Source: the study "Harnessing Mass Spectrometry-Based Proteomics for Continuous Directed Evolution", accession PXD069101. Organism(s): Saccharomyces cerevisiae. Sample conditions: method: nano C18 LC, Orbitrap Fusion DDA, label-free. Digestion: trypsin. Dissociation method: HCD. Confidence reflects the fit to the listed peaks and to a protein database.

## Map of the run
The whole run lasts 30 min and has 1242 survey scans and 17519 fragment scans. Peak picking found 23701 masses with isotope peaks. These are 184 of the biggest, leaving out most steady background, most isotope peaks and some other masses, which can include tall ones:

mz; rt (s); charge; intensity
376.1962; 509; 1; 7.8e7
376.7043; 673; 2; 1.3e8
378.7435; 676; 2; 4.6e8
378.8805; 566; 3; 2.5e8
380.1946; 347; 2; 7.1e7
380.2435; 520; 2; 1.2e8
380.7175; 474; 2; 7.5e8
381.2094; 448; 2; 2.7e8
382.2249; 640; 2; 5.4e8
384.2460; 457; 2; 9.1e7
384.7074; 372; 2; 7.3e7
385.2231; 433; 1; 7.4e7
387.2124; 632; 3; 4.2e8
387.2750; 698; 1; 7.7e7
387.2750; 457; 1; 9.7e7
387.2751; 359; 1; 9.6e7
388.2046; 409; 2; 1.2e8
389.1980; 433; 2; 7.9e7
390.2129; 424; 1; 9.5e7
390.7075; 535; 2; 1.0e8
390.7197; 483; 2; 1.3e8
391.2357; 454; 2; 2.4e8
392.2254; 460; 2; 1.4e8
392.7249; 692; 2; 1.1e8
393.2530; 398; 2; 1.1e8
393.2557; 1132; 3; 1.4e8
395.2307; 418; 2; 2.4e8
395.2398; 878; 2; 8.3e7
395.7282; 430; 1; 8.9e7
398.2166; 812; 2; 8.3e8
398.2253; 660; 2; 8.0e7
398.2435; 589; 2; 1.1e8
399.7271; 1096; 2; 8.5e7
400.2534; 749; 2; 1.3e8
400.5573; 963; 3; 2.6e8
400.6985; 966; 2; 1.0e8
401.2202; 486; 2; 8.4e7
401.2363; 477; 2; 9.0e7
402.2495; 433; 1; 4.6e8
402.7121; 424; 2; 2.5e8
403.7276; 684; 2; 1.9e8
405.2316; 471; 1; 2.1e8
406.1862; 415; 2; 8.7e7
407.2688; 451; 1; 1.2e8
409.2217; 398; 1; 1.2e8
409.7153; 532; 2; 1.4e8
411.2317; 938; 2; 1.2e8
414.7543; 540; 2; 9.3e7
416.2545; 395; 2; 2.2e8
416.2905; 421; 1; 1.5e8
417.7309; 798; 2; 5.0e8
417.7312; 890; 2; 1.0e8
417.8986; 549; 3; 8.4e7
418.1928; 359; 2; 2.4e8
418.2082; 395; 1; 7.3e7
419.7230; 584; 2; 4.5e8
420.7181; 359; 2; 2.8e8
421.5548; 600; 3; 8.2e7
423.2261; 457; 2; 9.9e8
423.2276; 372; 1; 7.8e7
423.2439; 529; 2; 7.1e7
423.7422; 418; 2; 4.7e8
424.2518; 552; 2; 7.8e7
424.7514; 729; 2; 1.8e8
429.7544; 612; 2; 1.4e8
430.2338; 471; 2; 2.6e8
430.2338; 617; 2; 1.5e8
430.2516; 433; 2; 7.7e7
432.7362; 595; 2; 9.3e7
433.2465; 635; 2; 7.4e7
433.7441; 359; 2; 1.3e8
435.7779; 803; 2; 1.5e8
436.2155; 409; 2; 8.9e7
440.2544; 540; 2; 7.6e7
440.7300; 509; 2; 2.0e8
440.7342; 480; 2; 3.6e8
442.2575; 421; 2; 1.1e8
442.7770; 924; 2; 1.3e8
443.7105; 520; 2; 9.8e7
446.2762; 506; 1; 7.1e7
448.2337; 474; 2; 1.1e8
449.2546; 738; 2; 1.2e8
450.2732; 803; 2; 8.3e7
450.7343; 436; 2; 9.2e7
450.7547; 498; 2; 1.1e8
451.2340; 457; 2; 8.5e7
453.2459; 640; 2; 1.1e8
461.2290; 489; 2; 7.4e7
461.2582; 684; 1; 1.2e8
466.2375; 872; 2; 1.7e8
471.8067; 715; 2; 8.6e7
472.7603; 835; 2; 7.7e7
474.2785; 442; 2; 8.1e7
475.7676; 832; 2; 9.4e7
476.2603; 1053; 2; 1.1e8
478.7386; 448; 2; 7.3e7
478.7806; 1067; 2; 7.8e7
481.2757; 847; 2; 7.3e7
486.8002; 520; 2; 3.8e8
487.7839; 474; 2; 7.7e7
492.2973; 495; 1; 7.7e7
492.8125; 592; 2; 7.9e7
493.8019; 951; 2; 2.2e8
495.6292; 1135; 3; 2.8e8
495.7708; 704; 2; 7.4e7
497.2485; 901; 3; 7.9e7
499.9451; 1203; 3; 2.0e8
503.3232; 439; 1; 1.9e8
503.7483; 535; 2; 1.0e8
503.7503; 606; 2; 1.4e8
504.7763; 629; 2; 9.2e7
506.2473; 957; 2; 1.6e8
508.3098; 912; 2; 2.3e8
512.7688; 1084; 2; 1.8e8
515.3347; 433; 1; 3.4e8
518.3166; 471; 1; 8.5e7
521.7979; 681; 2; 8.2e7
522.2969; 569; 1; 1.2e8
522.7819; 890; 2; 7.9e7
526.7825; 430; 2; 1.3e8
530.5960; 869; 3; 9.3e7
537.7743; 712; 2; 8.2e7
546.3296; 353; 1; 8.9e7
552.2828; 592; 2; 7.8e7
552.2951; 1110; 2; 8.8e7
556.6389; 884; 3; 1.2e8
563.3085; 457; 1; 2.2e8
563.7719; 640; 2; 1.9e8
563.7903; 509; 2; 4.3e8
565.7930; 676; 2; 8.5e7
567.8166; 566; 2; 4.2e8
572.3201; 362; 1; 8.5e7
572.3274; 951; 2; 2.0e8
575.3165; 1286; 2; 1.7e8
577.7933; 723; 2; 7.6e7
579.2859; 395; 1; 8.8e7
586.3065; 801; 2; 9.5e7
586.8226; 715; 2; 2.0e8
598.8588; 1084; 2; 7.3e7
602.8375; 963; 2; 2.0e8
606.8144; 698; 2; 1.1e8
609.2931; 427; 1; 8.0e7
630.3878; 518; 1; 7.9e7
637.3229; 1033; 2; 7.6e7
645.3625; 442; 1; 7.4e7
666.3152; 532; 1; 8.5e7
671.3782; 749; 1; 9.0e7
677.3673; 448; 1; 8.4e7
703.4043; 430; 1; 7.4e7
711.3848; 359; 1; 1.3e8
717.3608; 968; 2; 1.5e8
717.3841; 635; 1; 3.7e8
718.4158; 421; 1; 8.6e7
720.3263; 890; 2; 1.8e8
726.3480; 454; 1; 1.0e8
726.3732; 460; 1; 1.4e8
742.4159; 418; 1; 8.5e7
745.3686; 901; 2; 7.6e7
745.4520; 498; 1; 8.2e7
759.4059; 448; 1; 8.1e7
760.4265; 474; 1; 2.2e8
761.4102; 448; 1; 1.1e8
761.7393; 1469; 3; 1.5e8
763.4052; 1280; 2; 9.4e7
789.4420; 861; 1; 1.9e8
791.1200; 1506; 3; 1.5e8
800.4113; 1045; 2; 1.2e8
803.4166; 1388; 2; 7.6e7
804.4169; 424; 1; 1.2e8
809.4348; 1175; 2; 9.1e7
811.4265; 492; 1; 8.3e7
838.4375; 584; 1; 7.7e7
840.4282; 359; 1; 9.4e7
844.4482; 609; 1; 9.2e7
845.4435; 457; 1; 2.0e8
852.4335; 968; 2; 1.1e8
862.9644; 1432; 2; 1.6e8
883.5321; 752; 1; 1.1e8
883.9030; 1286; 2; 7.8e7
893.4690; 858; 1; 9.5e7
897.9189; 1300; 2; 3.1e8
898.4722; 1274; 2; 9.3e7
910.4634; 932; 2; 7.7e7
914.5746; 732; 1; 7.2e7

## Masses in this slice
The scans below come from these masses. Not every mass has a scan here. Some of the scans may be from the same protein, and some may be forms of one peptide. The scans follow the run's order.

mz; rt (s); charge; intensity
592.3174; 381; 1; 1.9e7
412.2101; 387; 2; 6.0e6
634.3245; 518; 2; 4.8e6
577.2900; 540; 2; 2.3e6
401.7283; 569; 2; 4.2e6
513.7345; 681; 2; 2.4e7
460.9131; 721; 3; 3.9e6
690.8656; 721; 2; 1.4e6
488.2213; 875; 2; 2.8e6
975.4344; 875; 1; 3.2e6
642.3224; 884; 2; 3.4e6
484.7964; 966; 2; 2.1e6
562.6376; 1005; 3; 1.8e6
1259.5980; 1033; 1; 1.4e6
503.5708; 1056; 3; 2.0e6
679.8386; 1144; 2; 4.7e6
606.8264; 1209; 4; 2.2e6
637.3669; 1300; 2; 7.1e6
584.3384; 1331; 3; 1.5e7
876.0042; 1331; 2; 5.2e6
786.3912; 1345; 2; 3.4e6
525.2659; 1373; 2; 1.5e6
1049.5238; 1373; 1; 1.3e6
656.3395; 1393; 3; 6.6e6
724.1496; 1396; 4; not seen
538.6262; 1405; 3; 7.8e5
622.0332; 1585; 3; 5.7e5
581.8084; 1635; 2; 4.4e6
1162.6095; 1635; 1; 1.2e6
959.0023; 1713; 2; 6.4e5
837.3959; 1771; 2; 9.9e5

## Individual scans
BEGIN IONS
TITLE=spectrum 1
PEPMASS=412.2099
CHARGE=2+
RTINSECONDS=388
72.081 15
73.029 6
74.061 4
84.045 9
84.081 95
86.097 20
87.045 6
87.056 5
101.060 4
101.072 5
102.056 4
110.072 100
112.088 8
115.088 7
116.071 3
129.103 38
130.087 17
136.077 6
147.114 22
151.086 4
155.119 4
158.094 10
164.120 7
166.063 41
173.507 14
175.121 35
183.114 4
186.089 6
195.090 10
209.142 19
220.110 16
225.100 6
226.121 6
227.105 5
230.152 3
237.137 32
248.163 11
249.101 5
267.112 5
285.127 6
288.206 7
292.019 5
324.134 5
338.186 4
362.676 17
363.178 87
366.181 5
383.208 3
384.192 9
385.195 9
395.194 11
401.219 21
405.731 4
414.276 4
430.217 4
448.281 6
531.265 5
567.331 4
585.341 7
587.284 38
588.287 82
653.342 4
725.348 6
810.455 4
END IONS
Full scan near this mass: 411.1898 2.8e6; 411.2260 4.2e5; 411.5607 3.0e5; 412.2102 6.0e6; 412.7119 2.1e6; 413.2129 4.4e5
Proposed peptides:
#1 VHGEPER (0.95)
What each peak is: immonium H at 110.07 | y5 at 587.28 | y1 at 175.12 | b2 at 237.14 | y3 at 401.22 | a2 at 209.14 | y6^2 at 362.68 | immonium V at 72.08 | y1-NH3 at 158.09 | immonium E-H2O at 84.05 | y3-NH3 at 384.19 | immonium R-NH3 at 112.09 | internal-HGE at 324.13 | immonium E at 102.06 | y3-H2O at 383.21

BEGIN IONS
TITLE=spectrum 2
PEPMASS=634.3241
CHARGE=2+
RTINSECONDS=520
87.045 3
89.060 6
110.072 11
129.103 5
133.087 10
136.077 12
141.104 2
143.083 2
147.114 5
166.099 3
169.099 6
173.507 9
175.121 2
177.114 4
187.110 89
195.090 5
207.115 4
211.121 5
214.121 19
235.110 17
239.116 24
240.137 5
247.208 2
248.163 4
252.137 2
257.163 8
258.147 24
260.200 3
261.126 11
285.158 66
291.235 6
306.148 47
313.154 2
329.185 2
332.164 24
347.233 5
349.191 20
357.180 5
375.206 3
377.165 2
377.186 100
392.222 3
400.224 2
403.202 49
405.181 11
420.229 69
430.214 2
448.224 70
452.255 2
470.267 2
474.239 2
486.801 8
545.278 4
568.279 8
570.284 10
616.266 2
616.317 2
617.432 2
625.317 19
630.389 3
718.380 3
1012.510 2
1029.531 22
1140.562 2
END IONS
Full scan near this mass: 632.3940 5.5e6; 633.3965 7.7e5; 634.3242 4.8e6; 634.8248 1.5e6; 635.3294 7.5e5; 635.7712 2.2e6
Proposed peptides:
#1 HTPVDLNNETK (0.35)
What each peak is: b2 at 239.12 | y9 at 1029.53 | parent-H2O^2 at 625.32 | immonium H at 110.07 | y1-H2O at 129.10 | a2 at 211.12 | y1 at 147.11 | y2 at 248.16 | y6 at 718.38 | y9-NH3 at 1012.51

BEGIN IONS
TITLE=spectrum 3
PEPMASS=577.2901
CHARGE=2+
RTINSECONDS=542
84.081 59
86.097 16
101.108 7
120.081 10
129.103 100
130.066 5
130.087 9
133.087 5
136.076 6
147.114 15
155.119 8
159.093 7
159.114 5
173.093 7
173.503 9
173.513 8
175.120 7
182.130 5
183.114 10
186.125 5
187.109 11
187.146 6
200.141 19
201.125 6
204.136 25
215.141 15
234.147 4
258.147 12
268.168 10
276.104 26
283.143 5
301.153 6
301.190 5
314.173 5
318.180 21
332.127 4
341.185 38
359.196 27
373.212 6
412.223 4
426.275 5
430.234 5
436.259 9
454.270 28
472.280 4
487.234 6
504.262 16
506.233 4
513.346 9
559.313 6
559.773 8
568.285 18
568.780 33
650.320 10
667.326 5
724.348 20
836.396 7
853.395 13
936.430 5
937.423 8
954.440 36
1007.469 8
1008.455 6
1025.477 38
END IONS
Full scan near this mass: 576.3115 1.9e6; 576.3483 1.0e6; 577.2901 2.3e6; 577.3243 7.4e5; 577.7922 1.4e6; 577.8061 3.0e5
Proposed peptides:
#1 KATEGYWNGK (0.99)
What each peak is: y1-H2O at 129.10 | immonium K-NH3 at 84.08 | y9 at 1025.48 | y8 at 954.44 | parent-NH3^2 at 568.78 | y2 at 204.14 | y3 at 318.18 | y6 at 724.35 | b2 at 200.14 | parent-H2O^2 at 568.29 | y4 at 504.26 | y1 at 147.11 | y7 at 853.40 | y2-NH3 at 187.11 | b6 at 650.32 | b2-NH3 at 183.11 | y1-NH3 at 130.09 | b9 at 1007.47 | a1 at 101.11 | immonium W at 159.09 | internal-AT at 173.09 | b7 at 836.40 | immonium Y at 136.08 | y3-NH3 at 301.15 | y4-NH3 at 487.23 | y9-NH3 at 1008.46 | y5 at 667.33 | y2-H2O at 186.13 | y8-H2O at 936.43 | b2-H2O at 182.13 | b4 at 430.23 | b3 at 301.19 | b4-H2O at 412.22

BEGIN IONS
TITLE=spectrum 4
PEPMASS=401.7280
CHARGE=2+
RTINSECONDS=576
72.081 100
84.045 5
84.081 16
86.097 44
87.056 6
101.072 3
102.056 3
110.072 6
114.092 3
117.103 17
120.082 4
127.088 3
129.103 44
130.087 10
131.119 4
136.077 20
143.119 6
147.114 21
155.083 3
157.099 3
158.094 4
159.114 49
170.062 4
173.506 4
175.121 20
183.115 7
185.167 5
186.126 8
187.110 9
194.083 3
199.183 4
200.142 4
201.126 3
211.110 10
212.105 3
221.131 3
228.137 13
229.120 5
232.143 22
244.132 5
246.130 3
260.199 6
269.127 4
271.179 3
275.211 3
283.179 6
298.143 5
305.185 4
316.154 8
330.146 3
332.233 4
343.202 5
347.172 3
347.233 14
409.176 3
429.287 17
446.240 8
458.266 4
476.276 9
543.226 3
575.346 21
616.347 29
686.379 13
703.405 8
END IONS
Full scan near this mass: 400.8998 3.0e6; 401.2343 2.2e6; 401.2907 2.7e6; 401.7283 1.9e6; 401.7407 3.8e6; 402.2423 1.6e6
Proposed peptides:
#1 SVGIVDGR (0.99)
What each peak is: immonium V at 72.08 | a2 at 159.11 | immonium L/I at 86.10 | internal-VG-CO at 129.10 | y6 at 616.35 | y2 at 232.14 | y1 at 175.12 | b2 at 187.11 | y4 at 446.24 | b3 at 244.13 | y1-NH3 at 158.09 | internal-VG at 157.10 | y3 at 347.17 | y3-NH3 at 330.15

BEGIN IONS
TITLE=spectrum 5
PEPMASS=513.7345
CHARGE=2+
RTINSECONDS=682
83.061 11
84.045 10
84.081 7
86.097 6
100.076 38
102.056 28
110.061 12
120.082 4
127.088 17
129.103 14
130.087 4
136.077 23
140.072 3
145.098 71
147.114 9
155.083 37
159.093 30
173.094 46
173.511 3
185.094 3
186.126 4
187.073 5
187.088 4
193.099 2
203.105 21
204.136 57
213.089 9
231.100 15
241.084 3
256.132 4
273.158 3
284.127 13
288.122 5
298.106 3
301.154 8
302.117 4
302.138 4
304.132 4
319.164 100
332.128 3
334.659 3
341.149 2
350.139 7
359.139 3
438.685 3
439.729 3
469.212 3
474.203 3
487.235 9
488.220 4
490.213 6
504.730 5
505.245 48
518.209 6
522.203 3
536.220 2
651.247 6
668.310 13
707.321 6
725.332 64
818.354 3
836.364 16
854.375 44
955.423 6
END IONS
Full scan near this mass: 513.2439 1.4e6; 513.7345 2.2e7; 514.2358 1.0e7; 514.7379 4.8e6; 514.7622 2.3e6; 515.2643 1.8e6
Proposed peptides:
#1 ATEGYWN(+0.98)GK (0.99)
What each peak is: y3 at 319.16 | a2 at 145.10 | y6 at 725.33 | y2 at 204.14 | y4 at 505.25 | b2 at 173.09 | y7 at 854.38 | b2-H2O at 155.08 | immonium W at 159.09 | immonium E at 102.06 | immonium Y at 136.08 | internal-TE-CO at 203.11 | y7-H2O at 836.36 | internal-TE at 231.10 | y1-H2O at 129.10 | b3-H2O at 284.13 | y5 at 668.31 | immonium E-H2O at 84.05 | y1 at 147.11 | y4-H2O at 487.24 | internal-TE-H2O at 213.09 | y3-H2O at 301.15 | internal-EGY at 350.14 | immonium K-NH3 at 84.08 | y8 at 955.42 | internal-TEG at 288.12 | parent-H2O^2 at 504.73 | internal-EG at 187.07 | y1-NH3 at 130.09 | y4-NH3 at 488.22 | internal-WN(+0.98) at 302.12 | b3 at 302.14 | y2-H2O at 186.13 | y8-H2O^2 at 469.21 | internal-EGY-H2O at 332.13 | y5^2 at 334.66 | internal-WN(+0.98)G at 359.14 | internal-GYWN(+0.98) at 522.20 | internal-EGYW at 536.22 | b4-H2O at 341.15

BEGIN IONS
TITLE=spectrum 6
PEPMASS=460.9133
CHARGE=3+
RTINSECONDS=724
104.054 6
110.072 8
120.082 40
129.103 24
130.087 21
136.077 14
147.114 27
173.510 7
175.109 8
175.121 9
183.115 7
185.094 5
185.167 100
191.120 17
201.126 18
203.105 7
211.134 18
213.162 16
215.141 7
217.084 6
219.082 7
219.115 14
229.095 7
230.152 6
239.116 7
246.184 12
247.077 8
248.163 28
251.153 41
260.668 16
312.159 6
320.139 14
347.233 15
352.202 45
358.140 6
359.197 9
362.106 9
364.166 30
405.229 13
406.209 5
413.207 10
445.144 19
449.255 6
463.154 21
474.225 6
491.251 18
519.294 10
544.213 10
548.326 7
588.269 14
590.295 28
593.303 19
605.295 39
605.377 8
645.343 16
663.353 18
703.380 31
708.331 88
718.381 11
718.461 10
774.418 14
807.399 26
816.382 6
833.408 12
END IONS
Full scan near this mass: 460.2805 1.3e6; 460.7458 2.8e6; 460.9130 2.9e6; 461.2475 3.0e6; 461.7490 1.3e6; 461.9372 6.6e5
Proposed peptides:
#1 LHTPVDLNNETK (0.99)
What each peak is: b3 at 352.20 | b2 at 251.15 | y5 at 605.30 | y2 at 248.16 | y1 at 147.11 | y1-H2O at 129.10 | y1-NH3 at 130.09 | y4 at 491.25 | b6 at 663.35 | b6-H2O at 645.34 | y5-NH3 at 588.27 | y7 at 833.41 | y6 at 718.38 | internal-TPVD at 413.21 | y3-H2O at 359.20 | immonium H at 110.07 | b5 at 548.33 | internal-PVD at 312.16 | internal-NNE at 358.14 | y4-NH3 at 474.23 | y2-H2O at 230.15 | y7-NH3 at 816.38 | b4 at 449.26

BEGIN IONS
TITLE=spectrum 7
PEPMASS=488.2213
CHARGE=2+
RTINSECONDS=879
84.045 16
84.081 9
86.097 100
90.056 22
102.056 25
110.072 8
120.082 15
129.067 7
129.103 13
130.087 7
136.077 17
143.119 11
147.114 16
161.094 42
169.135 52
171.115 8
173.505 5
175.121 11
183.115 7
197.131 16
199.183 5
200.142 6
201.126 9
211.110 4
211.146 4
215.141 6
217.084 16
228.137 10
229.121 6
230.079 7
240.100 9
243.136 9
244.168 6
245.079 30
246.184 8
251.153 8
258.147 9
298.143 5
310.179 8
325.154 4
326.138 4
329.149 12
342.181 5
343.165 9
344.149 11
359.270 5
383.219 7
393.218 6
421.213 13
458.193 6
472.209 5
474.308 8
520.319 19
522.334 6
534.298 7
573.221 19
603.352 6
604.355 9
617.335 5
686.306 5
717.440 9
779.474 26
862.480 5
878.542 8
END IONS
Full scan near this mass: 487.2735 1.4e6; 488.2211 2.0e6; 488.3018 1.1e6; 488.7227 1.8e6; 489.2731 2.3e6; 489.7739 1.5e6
Proposed peptides:
#1 DEVNDLEAA (0.99)
What each peak is: immonium L/I at 86.10 | y2 at 161.09 | b2 at 245.08 | immonium E at 102.06 | y1 at 90.06 | b5 at 573.22 | immonium E-H2O at 84.05 | a2 at 217.08 | internal-VND at 329.15 | b3 at 344.15 | internal-EVN at 343.17 | b4 at 458.19 | b6 at 686.31 | internal-NDLE at 472.21 | internal-EVN-H2O at 325.15 | b3-H2O at 326.14

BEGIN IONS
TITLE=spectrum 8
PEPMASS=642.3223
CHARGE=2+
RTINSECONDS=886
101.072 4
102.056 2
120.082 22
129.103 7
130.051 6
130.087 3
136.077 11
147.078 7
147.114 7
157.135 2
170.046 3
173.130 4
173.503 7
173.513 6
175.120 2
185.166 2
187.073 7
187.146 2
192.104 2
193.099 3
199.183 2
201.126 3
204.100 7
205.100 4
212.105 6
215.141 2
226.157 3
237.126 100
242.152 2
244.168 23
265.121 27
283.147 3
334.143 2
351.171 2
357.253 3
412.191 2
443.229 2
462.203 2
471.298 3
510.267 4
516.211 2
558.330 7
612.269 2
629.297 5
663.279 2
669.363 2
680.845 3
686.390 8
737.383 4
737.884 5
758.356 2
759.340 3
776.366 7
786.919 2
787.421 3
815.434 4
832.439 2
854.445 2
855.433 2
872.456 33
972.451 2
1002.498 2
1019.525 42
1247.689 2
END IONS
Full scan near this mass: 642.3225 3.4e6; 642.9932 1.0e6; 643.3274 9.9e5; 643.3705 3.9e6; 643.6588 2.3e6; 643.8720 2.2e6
Proposed peptides:
#1 TYFGEQSNLPK (0.99)
What each peak is: a2 at 237.13 | y9 at 1019.53 | y8 at 872.46 | b2 at 265.12 | y2 at 244.17 | immonium F at 120.08 | immonium Y at 136.08 | y6 at 686.39 | y1-H2O at 129.10 | y1 at 147.11 | internal-GE at 187.07 | y5 at 558.33 | y7 at 815.43 | y9^2 at 510.27 | internal-FG at 205.10 | immonium Q at 101.07 | y2-H2O at 226.16 | y3 at 357.25 | y4 at 471.30 | y1-NH3 at 130.09 | y6-NH3 at 669.36 | y9-NH3 at 1002.50 | immonium E at 102.06 | internal-FGE at 334.14 | b3 at 412.19 | y8-NH3 at 855.43 | internal-FGEQ at 462.20 | internal-QSNL at 443.23 | y8-H2O at 854.45

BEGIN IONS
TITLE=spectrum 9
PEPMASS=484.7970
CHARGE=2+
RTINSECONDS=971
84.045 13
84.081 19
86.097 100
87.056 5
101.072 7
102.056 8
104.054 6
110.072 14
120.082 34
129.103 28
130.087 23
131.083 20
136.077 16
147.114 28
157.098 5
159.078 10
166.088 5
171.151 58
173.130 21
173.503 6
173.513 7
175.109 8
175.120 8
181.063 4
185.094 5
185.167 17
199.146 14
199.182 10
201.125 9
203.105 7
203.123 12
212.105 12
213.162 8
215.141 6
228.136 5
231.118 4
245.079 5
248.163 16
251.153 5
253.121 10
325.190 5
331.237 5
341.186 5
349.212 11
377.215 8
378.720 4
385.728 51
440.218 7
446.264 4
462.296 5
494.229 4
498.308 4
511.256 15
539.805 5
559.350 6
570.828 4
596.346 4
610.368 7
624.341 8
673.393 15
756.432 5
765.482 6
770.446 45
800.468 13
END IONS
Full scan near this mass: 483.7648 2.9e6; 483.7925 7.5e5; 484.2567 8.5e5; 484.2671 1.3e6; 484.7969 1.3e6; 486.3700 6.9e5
Proposed peptides:
#1 VVPNLDAIK (0.99)
What each peak is: immonium L/I at 86.10 | a2 at 171.15 | y7^2 at 385.73 | y7 at 770.45 | y1 at 147.11 | y1-H2O at 129.10 | y1-NH3 at 130.09 | immonium K-NH3 at 84.08 | y6 at 673.39 | internal-PNLDA at 511.26 | b2 at 199.15 | internal-PN at 212.11 | internal-PNLDAI at 624.34 | y7-NH3^2 at 377.22 | internal-PNLD at 440.22 | y5 at 559.35 | y3 at 331.24 | internal-NL at 228.14 | internal-PNL at 325.19 | immonium N at 87.06 | y4 at 446.26

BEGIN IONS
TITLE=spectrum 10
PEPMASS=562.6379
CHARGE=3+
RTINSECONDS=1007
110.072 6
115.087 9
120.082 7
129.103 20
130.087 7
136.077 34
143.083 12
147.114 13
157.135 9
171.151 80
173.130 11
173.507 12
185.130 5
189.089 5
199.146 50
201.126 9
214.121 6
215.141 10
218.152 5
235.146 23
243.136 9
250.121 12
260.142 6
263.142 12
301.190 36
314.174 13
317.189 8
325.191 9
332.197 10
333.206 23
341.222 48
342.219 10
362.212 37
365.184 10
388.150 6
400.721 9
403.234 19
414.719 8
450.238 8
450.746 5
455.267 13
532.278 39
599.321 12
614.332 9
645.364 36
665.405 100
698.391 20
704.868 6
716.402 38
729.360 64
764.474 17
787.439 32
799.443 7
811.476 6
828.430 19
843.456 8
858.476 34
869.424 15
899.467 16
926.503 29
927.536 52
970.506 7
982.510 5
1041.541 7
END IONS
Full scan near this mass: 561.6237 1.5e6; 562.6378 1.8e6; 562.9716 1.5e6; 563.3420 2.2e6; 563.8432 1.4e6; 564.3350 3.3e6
Proposed peptides:
#1 KNVSGQDVAAALEANAK (0.99)
What each peak is: b7 at 729.36 | y5 at 532.28 | y7 at 716.40 | y6 at 645.36 | y9 at 858.48 | y8 at 787.44 | y1-H2O at 129.10 | y7-H2O at 698.39 | y4 at 403.23 | b8 at 828.43 | b9 at 899.47 | internal-ALE at 314.17 | y1 at 147.11 | b7^2 at 365.18 | y3 at 332.20 | b3 at 342.22 | b6 at 614.33 | y2-NH3 at 201.13 | b3-NH3 at 325.19 | b9^2 at 450.24 | b8^2 at 414.72 | parent^2 at 843.46 | y1-NH3 at 130.09 | b11 at 1041.54 | b10 at 970.51 | internal-SGQD at 388.15 | internal-AAA at 214.12 | y2 at 218.15

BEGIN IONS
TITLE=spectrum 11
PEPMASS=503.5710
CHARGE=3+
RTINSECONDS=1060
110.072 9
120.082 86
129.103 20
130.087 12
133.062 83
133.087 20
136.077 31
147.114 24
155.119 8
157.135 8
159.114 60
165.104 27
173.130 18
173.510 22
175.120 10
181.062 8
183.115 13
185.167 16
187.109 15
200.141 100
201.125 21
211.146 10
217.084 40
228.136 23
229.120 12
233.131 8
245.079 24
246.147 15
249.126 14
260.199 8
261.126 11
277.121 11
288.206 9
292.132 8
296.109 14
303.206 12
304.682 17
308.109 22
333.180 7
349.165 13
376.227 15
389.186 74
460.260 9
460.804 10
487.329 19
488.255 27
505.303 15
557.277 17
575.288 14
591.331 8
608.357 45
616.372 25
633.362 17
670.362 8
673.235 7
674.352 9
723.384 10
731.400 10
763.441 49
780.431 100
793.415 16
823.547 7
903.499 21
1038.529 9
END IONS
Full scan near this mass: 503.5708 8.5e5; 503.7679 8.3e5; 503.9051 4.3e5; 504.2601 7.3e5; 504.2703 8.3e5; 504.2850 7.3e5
Proposed peptides:
#1 FC(+57.02)YSDLDPNHIK (0.95)
What each peak is: immonium F at 120.08 | y5 at 608.36 | immonium Y at 136.08 | y1 at 147.11 | b2 at 308.11 | y1-H2O at 129.10 | y5^2 at 304.68 | internal-PNH at 349.17 | y1-NH3 at 130.09 | y6 at 723.38 | immonium H at 110.07 | y9 at 1038.53 | y2 at 260.20 | y5-NH3 at 591.33 | b5 at 673.24

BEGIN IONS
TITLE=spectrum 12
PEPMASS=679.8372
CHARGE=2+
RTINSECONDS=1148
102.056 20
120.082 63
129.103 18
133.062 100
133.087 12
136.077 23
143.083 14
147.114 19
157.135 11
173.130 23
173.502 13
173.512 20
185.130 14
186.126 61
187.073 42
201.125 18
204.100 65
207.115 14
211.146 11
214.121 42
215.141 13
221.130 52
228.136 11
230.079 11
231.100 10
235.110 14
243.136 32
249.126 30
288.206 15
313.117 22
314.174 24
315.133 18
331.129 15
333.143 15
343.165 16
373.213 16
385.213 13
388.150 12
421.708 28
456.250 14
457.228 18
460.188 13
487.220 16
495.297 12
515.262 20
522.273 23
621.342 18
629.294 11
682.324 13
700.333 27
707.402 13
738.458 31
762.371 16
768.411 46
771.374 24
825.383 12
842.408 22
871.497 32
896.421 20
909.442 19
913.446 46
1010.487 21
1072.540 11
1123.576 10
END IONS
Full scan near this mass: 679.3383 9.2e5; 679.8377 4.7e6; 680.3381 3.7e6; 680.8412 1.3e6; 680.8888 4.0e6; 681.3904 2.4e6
Proposed peptides:
#1 NVSGQDVAAALEAN (0.99)
What each peak is: y1 at 133.06 | y2 at 204.10 | a2 at 186.13 | b10 at 913.45 | b2 at 214.12 | y2-NH3 at 187.07 | b7 at 700.33 | internal-ALE at 314.17 | b8 at 771.37 | b9 at 842.41 | b10-NH3 at 896.42 | immonium E at 102.06 | y3-H2O at 315.13 | internal-QDV at 343.17 | y3 at 333.14 | internal-AALE at 385.21 | b7-H2O at 682.32 | internal-SGQD at 388.15 | b9-NH3 at 825.38

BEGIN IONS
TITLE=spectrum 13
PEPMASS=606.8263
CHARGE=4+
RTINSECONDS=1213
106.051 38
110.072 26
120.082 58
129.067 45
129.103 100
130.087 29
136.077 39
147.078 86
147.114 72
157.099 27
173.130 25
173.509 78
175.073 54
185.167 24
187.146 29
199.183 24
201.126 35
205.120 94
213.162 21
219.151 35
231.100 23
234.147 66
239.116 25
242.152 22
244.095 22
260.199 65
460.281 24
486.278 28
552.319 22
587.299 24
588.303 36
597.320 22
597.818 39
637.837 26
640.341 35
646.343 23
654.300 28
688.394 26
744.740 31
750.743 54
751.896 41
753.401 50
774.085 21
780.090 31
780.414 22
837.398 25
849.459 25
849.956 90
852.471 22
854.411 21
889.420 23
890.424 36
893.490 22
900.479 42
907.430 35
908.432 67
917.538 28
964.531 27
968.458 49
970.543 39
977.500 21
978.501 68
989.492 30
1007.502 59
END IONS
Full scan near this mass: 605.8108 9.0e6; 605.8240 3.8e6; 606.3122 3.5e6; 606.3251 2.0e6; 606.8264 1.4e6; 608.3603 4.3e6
Proposed peptides:
#1 SSSLLHTPVDLNNETKLDAEIK (0.99)
What each peak is: y1-H2O at 129.10 | y15^2 at 849.96 | a2 at 147.08 | y1 at 147.11 | y2 at 260.20 | b2 at 175.07 | y20^3 at 750.74 | y16^2 at 900.48 | y13^2 at 751.90 | y1-NH3 at 130.09 | y8 at 917.54 | immonium H at 110.07 | y11^2 at 637.84 | y6 at 688.39 | y4 at 460.28 | y17^3 at 646.34 | b3-H2O at 244.10

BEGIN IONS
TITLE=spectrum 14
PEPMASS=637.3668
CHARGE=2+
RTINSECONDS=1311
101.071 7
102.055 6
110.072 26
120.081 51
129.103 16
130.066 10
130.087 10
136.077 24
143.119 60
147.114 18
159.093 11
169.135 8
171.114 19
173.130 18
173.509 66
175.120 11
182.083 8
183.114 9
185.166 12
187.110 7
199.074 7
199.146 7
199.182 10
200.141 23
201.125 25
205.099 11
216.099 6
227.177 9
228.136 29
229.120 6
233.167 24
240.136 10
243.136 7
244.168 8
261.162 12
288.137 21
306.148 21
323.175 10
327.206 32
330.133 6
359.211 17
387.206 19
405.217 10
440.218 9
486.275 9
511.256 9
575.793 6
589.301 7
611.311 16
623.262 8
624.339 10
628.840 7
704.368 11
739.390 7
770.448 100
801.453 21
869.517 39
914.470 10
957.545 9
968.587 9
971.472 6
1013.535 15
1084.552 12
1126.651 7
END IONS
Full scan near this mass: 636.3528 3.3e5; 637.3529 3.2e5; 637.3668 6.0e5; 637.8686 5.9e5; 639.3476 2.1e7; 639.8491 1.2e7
Proposed peptides:
#1 FGTVVPNLDAIK (0.99)
What each peak is: y7 at 770.45 | immonium F at 120.08 | y8 at 869.52 | b3-H2O at 288.14 | b3 at 306.15 | b4-H2O at 387.21 | y1 at 147.11 | y1-H2O at 129.10 | b2 at 205.10 | y1-NH3 at 130.09 | b4 at 405.22 | internal-PNLDAI at 624.34 | internal-PNLDA at 511.26 | y9 at 968.59 | b5-H2O at 486.28 | internal-PNLD at 440.22 | y11 at 1126.65

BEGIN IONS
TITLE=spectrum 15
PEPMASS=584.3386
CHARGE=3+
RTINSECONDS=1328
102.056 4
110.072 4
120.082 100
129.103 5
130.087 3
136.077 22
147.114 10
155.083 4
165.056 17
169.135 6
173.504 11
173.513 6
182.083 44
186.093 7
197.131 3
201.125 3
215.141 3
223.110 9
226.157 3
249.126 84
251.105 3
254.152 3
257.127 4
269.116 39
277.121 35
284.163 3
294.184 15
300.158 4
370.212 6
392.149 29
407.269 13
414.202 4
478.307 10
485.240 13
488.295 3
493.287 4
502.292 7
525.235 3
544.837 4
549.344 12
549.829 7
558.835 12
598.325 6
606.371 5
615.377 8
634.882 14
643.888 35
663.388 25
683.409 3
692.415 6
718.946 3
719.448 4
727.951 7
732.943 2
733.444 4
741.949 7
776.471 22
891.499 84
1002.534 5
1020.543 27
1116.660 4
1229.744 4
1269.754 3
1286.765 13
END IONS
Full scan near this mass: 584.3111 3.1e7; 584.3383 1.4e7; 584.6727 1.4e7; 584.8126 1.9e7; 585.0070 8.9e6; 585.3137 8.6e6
Proposed peptides:
#1 ELGIHTRPVLLGPVSY (0.99)
What each peak is: y1 at 182.08 | y2 at 269.12 | b12^2 at 643.89 | immonium Y at 136.08 | b12-H2O^2 at 634.88 | b12 at 1286.77 | b10^2 at 558.84 | b11^2 at 615.38 | b14^2 at 741.95 | b10-H2O^2 at 549.83 | b9^2 at 502.29 | b13^2 at 692.42 | b11-H2O^2 at 606.37 | b10 at 1116.66 | b9-H2O^2 at 493.29 | b11 at 1229.74 | b3 at 300.16 | b14-H2O^2 13C at 733.44 | immonium H at 110.07 | a1 at 102.06 | y2-H2O at 251.11 | a2 at 215.14 | internal-PVS at 284.16 | internal-GPV at 254.15 | b13-H2O^2 at 683.41 | b14-H2O^2 at 732.94

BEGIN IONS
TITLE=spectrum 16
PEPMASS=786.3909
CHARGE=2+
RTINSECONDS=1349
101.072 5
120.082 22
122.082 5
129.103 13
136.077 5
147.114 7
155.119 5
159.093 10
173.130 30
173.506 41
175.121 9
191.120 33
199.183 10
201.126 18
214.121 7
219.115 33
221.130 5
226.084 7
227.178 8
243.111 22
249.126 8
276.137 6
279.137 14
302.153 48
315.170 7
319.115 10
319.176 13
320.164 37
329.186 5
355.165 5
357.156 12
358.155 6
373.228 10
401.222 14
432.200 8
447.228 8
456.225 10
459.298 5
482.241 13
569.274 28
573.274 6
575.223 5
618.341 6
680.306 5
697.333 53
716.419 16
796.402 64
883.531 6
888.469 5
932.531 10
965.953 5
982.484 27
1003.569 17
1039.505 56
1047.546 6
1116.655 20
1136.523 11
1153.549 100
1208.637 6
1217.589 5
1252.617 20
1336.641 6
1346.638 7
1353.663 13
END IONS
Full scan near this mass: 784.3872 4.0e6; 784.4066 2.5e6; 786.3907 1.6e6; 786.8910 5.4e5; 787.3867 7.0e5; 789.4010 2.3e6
Proposed peptides:
#1 AFTVNGWVQSYGSR (0.99)
What each peak is: y10 at 1153.55 | y7 at 796.40 | y9 at 1039.51 | y6 at 697.33 | b3-H2O at 302.15 | b3 at 320.16 | b2 at 219.12 | a2 at 191.12 | internal-TV-CO at 173.13 | y5 at 569.27 | y8 at 982.48 | immonium F at 120.08 | y11 at 1252.62 | internal-TV at 201.13 | b4-H2O at 401.22 | y3 at 319.18 | y12 at 1353.66 | y4 at 482.24 | y10-NH3 at 1136.52 | immonium W at 159.09 | y1 at 175.12 | internal-FT at 249.13 | internal-VN at 214.12 | internal-TVN at 315.17 | internal-NGW at 358.16 | y12-NH3 at 1336.64 | b6-NH3 at 573.27 | immonium Q at 101.07 | immonium Y at 136.08 | y6-NH3 at 680.31 | internal-FT-CO at 221.13

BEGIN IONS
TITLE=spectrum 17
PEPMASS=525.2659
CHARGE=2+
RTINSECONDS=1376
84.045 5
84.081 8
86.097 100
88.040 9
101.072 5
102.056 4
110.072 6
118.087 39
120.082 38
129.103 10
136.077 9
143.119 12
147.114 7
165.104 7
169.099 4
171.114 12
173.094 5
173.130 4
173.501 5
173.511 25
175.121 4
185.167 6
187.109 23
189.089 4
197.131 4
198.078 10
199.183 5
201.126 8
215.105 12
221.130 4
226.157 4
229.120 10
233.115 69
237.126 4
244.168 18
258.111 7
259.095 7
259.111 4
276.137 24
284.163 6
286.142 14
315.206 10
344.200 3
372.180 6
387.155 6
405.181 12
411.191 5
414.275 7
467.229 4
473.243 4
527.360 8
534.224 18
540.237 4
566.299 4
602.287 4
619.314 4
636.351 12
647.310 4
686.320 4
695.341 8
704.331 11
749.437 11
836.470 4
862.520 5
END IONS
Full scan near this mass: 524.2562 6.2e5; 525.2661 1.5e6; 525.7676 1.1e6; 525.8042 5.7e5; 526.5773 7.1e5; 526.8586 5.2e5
Proposed peptides:
#1 FQEEIGLDV (0.99)
What each peak is: immonium L/I at 86.10 | y2 at 233.12 | y1 at 118.09 | immonium F at 120.08 | b2 at 276.14 | b4 at 534.22 | internal-GLD at 286.14 | internal-IG at 171.11 | internal-IG-CO at 143.12 | y2-H2O at 215.11 | b3 at 405.18 | b6 at 704.33 | internal-LD at 229.12 | immonium D at 88.04 | internal-LD-CO at 201.13 | internal-EE at 259.10 | internal-QE at 258.11 | internal-QEE at 387.16 | internal-EEI at 372.18 | immonium Q at 101.07 | immonium E-H2O at 84.05 | b5 at 647.31 | b2-NH3 at 259.11 | a5 at 619.31 | b6-H2O at 686.32 | immonium E at 102.06

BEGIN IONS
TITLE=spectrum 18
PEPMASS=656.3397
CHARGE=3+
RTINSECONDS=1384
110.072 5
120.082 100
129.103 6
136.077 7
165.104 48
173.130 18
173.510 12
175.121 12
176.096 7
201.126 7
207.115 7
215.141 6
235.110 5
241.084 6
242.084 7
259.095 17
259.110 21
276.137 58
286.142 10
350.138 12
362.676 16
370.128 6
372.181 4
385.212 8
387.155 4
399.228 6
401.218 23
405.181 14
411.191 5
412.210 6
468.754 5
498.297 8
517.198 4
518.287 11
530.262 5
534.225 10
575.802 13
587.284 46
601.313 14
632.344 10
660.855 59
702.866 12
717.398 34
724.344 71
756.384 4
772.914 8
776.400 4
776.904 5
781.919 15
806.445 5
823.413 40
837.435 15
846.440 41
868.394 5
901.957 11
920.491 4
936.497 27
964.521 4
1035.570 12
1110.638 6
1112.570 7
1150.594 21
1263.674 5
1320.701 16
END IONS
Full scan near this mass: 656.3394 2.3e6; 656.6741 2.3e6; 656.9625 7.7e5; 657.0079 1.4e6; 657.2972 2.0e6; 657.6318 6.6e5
Against scan 17, this peptide measures about 917.48 Da heavier. The peaks in common include scan 17's b2, b3 and b4. Moved by the same mass: that scan's y1 to 1035.57 (y9 here), y2 to 1150.59 (y10 here).
Proposed peptides:
#1 FQEEIGLDVLVHGEPER (0.99)
What each peak is: immonium F at 120.08 | y6 at 724.34 | y12^2 at 660.86 | b2 at 276.14 | y5 at 587.28 | y15^2 at 846.44 | y7 at 823.41 | y13^2 at 717.40 | y8 at 936.50 | y3 at 401.22 | b2-NH3 at 259.11 | y10 at 1150.59 | internal-EE at 259.10 | y6^2 at 362.68 | y12 at 1320.70 | y15-H2O^2 at 837.44 | y14^2 at 781.92 | b3 at 405.18 | y10^2 at 575.80 | y9 at 1035.57 | y1 at 175.12 | y16-NH3^2 at 901.96 | y9^2 at 518.29 | b4 at 534.23 | y11^2 at 632.34 | internal-GLD at 286.14 | y14-H2O^2 at 772.91 | internal-GLDV at 385.21 | internal-IGLD at 399.23 | y7^2 at 412.21 | internal-EE-H2O at 241.08 | y4 at 530.26 | y8^2 at 468.75 | immonium H at 110.07 | y11 at 1263.67 | b4-NH3 at 517.20 | internal-EEI at 372.18 | internal-QEE at 387.16

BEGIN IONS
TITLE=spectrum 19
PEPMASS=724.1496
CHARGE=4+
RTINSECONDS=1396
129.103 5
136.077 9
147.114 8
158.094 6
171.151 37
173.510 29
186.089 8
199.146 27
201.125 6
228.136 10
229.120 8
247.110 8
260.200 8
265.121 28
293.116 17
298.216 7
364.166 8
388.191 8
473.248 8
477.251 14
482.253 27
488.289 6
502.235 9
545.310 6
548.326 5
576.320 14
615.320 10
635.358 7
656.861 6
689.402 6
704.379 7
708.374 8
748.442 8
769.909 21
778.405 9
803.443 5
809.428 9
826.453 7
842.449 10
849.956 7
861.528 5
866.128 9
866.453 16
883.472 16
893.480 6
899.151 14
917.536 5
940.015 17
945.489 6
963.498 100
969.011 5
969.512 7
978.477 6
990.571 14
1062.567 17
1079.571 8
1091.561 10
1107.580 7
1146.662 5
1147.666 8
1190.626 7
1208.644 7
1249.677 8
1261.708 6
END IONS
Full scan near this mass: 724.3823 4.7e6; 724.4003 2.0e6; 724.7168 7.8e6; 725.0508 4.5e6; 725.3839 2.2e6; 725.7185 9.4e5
Compared with scan 13, this peptide measures about 469.29 Da heavier. Recurring here: scan 13's y1, y2, y8 and y15^2.
Proposed peptides:
#1 VVVATSSSLLHTPVDLNNETKLDAEIK (0.90)
What each peak is: a2 at 171.15 | b2 at 199.15 | y25^3 at 899.15 | y23^3 at 842.45 | y24^3 at 866.13 | y2 at 260.20 | y1 at 147.11 | y15^2 at 849.96 | b23-H2O^2 at 1208.64 | y17^2 13C at 969.51 | b3 at 298.22 | y8 at 917.54 | y1-H2O at 129.10 | y17^2 at 969.01

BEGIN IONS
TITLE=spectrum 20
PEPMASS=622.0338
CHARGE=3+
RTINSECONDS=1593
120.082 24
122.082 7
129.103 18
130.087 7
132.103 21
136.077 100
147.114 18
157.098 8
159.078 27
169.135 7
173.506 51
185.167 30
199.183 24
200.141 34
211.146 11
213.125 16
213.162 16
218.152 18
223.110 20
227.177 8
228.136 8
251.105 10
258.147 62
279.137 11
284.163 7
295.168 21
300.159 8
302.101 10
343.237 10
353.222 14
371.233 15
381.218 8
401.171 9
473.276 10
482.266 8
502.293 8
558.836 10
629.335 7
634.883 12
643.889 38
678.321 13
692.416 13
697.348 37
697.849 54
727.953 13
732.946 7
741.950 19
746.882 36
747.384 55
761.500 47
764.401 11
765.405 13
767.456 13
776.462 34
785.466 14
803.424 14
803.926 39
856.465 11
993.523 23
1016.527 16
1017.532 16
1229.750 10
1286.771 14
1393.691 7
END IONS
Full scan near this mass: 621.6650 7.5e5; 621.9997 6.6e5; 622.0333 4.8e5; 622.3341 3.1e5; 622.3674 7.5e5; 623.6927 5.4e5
Compared with scan 15, the neutral mass is about 113.09 Da heavier. Shared peaks include that scan's b3, b9^2, b10^2, b11, b12, b12^2, b13^2 and b14^2. Shifted by that mass: that scan's y1 to 295.17 (y2 here).
Proposed peptides:
#1 ELGIHTRPVLLGPVSYL (0.99)
What each peak is: immonium Y at 136.08 | b12^2 at 643.89 | b15-H2O^2 at 776.46 | y2 at 295.17 | y1 at 132.10 | b14^2 at 741.95 | b15^2 at 785.47 | b12 at 1286.77 | b13^2 at 692.42 | b12-H2O^2 at 634.88 | b10^2 at 558.84 | b11 at 1229.75 | b9^2 at 502.29 | b3 at 300.16 | b14-H2O^2 at 732.95 | internal-PVS at 284.16

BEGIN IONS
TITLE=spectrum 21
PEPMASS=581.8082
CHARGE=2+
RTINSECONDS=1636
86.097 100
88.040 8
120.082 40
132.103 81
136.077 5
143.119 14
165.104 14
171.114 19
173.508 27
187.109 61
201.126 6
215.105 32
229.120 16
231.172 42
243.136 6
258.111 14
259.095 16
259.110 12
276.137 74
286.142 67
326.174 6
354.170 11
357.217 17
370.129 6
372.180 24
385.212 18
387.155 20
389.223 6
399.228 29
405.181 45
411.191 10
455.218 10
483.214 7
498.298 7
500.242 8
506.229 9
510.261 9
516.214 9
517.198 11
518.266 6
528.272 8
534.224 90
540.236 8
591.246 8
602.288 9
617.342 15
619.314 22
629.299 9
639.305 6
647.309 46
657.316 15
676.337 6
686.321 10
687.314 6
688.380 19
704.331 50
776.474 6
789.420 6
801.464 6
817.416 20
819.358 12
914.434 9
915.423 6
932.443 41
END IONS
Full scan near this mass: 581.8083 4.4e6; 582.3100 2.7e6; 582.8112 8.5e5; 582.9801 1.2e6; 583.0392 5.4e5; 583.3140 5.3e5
Compared with scan 17, the neutral mass is about 113.08 Da heavier. Recurring here: that scan's b2, b3, b4, b5 and b6. Shifted by that mass: that scan's y1 to 231.17 (y2 here).
Proposed peptides:
#1 FQEEIGLDVL (0.99)
What each peak is: immonium L/I at 86.10 | b4 at 534.22 | y1 at 132.10 | b2 at 276.14 | internal-GLD at 286.14 | internal-DV-CO at 187.11 | b6 at 704.33 | b5 at 647.31 | b3 at 405.18 | y2 at 231.17 | b8 at 932.44 | immonium F at 120.08 | internal-DV at 215.11 | internal-IGLD at 399.23 | internal-EEI at 372.18 | a5 at 619.31 | internal-QEE at 387.16 | b7 at 817.42 | internal-IG at 171.11 | internal-GLDV at 385.21 | internal-LD at 229.12 | internal-EE at 259.10 | internal-IG-CO at 143.12 | internal-QE at 258.11 | b2-NH3 at 259.11 | internal-EEI-H2O at 354.17 | b4-NH3 at 517.20 | b6-H2O at 686.32 | b4-H2O at 516.21 | b8-H2O at 914.43 | a4 at 506.23 | b5-H2O at 629.30 | internal-QEEI at 500.24 | immonium D at 88.04 | y5-H2O at 498.30 | a7 at 789.42 | b8-NH3 at 915.42 | internal-LD-CO at 201.13 | internal-EI at 243.14 | a6 at 676.34

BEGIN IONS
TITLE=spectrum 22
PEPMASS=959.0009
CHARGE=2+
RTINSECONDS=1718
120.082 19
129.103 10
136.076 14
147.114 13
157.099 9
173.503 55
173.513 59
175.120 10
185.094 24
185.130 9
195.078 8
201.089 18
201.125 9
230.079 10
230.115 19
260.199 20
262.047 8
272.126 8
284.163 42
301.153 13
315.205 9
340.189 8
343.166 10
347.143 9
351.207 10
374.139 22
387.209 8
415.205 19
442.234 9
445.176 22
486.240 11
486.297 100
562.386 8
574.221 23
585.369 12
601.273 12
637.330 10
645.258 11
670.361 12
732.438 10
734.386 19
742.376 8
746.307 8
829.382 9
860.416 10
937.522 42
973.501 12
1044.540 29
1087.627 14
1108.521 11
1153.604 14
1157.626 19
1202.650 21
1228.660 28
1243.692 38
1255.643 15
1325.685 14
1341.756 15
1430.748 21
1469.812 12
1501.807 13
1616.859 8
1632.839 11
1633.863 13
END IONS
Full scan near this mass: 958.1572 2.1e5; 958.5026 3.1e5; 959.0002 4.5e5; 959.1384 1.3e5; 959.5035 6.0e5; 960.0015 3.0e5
Proposed peptides:
#1 TQAM(+15.99)QLALALRDEVNDL (0.99)
What each peak is: y9 at 1044.54 | y11 at 1228.66 | b2 at 230.12 | y10 at 1157.63 | y12 at 1341.76 | b3 at 301.15 | y13 at 1469.81 | y8 at 973.50 | y7 at 860.42 | y3-H2O at 343.17 | y4-H2O at 442.23 | y14 at 1616.86

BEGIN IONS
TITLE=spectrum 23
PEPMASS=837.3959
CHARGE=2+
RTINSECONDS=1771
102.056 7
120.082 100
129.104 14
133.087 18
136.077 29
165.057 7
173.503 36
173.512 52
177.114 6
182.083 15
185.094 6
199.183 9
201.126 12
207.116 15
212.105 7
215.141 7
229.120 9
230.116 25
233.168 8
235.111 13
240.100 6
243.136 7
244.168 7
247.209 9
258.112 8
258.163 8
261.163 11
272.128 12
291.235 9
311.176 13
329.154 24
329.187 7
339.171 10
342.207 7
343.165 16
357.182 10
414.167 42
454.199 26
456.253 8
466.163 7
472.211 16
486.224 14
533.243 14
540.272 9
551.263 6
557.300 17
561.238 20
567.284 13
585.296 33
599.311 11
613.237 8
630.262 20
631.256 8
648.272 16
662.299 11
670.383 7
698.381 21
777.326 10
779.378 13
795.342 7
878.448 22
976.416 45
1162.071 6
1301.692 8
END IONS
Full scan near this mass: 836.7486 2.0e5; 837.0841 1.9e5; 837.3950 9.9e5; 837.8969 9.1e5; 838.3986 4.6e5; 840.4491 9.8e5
Proposed peptides:
#1 EAGVDIIPSNDFSFY (0.99)
What each peak is: immonium F at 120.08 | y8 at 976.42 | internal-PSND at 414.17 | b6 at 585.30 | immonium Y at 136.08 | b5-H2O at 454.20 | a3 at 230.12 | y2 at 329.15 | b7 at 698.38 | internal-PSNDF at 561.24 | a6 at 557.30 | internal-PSNDFS at 648.27 | b5 at 472.21 | internal-AGVD at 343.17 | y1 at 182.08 | b6-H2O at 567.28 | internal-GVD at 272.13 | b4-H2O at 339.17 | b4 at 357.18 | b3 at 258.11 | a4 at 329.19 | internal-DII at 342.21 | a7 at 670.38 | a1 at 102.06 | b3-H2O at 240.10

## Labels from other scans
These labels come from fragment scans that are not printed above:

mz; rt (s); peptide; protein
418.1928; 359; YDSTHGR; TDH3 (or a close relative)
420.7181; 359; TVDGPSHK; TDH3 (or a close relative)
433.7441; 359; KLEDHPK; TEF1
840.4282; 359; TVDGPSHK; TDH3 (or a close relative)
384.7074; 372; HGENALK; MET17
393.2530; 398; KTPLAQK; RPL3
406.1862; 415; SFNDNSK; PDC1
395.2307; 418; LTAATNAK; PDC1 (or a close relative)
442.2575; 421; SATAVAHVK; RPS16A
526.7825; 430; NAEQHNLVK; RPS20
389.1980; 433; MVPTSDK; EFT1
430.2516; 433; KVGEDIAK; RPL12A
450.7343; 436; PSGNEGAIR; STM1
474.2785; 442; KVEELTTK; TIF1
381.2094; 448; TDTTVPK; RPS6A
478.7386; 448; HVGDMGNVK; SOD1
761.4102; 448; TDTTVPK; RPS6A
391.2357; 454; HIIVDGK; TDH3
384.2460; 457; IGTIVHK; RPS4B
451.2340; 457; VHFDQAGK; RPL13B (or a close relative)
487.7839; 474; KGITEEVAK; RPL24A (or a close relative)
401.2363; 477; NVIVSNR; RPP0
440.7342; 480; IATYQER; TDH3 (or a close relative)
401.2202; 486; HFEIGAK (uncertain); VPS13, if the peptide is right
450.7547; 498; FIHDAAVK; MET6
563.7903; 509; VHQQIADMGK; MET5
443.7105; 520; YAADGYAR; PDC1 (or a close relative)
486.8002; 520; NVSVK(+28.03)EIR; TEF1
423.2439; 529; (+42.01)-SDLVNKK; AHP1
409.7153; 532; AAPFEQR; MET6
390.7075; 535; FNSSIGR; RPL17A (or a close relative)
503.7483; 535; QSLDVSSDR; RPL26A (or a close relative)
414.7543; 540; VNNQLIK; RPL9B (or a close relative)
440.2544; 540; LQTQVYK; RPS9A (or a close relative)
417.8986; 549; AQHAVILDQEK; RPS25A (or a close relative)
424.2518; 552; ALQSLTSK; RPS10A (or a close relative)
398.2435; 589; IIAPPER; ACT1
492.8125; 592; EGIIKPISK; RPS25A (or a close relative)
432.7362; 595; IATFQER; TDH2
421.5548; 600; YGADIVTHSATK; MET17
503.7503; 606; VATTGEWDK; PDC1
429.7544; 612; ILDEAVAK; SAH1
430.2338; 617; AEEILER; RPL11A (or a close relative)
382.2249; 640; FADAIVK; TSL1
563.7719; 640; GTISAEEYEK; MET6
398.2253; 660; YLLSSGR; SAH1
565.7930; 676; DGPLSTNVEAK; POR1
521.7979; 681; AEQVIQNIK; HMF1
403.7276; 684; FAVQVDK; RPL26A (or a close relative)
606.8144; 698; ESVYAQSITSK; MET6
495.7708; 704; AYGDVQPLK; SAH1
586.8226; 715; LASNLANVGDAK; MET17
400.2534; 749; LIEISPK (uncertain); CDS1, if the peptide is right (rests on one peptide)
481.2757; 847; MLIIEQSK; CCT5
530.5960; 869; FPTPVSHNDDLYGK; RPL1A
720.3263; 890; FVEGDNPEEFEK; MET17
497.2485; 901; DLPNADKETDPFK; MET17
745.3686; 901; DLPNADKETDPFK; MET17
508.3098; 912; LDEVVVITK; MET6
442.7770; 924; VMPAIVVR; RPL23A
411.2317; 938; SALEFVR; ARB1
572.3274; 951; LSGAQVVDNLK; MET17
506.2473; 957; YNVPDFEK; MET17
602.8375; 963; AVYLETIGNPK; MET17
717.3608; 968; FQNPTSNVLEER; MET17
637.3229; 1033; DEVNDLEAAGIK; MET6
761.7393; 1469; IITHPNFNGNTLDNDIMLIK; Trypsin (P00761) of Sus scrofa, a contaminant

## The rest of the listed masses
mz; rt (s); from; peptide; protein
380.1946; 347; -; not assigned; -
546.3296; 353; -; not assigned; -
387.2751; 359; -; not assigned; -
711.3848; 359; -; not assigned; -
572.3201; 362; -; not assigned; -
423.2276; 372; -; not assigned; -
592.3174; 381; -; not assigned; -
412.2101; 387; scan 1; VHGEPER; MET6
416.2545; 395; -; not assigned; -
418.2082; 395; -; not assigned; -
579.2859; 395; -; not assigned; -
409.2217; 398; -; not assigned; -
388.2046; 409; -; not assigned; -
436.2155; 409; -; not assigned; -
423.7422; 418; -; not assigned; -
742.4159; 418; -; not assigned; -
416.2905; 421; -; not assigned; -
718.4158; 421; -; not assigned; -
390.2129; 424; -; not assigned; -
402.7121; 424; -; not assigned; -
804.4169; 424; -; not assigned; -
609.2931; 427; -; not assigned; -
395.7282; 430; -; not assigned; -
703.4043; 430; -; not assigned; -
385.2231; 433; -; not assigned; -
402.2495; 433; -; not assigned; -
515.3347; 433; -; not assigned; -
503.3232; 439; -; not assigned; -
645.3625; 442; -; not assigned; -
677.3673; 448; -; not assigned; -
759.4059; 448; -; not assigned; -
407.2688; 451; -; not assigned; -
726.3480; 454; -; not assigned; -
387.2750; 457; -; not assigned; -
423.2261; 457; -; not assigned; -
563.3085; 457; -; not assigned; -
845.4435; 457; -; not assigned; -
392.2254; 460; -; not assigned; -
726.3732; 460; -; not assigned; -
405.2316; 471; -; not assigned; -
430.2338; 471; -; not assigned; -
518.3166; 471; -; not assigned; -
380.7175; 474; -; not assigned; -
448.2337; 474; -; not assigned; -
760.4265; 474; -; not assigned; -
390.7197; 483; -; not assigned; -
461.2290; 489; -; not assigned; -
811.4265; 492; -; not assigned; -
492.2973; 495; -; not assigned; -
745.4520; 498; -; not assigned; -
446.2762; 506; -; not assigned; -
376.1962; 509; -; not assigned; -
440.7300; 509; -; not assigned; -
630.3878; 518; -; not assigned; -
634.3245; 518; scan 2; HTPVDLNNETK (only a guess); MET6, if the peptide is right
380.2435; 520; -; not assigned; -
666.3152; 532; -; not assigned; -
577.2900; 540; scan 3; KATEGYWNGK; MET6
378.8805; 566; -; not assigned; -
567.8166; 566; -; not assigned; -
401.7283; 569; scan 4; SVGIVDGR; MET6
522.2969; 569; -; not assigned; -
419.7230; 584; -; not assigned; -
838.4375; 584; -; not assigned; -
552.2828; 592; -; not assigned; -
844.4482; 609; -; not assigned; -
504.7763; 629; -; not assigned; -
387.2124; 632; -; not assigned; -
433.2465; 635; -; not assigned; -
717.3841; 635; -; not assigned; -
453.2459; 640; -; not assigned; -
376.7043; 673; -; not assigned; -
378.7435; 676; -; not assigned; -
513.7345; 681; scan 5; ATEGYWN(+0.98)GK; MET6
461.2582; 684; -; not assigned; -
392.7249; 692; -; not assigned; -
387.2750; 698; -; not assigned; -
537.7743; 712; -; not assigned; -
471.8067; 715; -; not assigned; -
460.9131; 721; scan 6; LHTPVDLNNETK; MET6
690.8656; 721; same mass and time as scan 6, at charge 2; LHTPVDLNNETK; MET6
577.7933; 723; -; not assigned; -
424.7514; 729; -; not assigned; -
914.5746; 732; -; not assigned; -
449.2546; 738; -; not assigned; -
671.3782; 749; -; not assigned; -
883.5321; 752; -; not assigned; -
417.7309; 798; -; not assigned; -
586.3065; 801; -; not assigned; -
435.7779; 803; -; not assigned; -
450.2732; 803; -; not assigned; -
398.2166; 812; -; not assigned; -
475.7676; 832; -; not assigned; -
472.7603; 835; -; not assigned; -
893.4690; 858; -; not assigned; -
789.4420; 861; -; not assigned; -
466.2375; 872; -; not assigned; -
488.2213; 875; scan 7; DEVNDLEAA; MET6
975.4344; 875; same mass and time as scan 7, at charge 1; DEVNDLEAA; MET6
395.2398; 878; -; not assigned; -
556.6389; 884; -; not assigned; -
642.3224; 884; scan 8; TYFGEQSNLPK; MET6
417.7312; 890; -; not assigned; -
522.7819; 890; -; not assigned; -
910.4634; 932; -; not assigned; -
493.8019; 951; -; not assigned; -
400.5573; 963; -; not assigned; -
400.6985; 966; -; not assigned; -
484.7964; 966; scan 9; VVPNLDAIK; MET6
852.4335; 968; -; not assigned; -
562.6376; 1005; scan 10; KNVSGQDVAAALEANAK; MET6
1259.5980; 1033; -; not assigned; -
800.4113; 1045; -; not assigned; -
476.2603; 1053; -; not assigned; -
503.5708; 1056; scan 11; FC(+57.02)YSDLDPNHIK; MET6
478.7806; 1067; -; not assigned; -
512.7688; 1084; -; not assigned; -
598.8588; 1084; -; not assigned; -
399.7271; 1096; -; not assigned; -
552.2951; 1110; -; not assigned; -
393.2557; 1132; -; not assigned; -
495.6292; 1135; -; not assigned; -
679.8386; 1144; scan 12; NVSGQDVAAALEAN; MET6
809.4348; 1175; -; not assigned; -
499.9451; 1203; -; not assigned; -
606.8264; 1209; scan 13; SSSLLHTPVDLNNETKLDAEIK; MET6
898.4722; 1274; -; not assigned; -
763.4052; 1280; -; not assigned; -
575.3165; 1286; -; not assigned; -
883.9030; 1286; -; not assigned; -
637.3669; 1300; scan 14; FGTVVPNLDAIK; MET6
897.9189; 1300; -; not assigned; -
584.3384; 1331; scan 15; ELGIHTRPVLLGPVSY; MET6
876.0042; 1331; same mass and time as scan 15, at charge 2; ELGIHTRPVLLGPVSY; MET6
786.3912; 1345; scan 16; AFTVNGWVQSYGSR; MET6
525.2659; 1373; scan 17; FQEEIGLDV; MET6
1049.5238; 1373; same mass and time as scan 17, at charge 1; FQEEIGLDV; MET6
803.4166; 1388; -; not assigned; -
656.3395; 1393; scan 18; FQEEIGLDVLVHGEPER; MET6
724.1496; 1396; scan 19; VVVATSSSLLHTPVDLNNETKLDAEIK; MET6
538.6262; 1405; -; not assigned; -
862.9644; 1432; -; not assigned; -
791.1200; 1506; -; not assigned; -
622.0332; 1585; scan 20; ELGIHTRPVLLGPVSYL; MET6
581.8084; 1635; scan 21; FQEEIGLDVL; MET6
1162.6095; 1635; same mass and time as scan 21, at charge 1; FQEEIGLDVL; MET6
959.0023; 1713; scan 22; TQAM(+15.99)QLALALRDEVNDL; MET6
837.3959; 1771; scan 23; EAGVDIIPSNDFSFY; MET6

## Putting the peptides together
- Scans 1, 3, 4, 5, 6, 7, 8, 9, 10, 11, 12, 13, 14, 15, 16, 17, 18, 19, 20, 21, 22 and 23: 22 peptides of 5-methyltetrahydropteroyltriglutamate--homocysteine methyltransferase (MET6, P05694). These scans cover residues 20-29, 52-66, 156-172, 236-246, 253-264, 296-303, 329-355, 373-389, 484-500, 515-528, 585-604 and 656-667 of its 767 residues. Scan 2 may belong here too.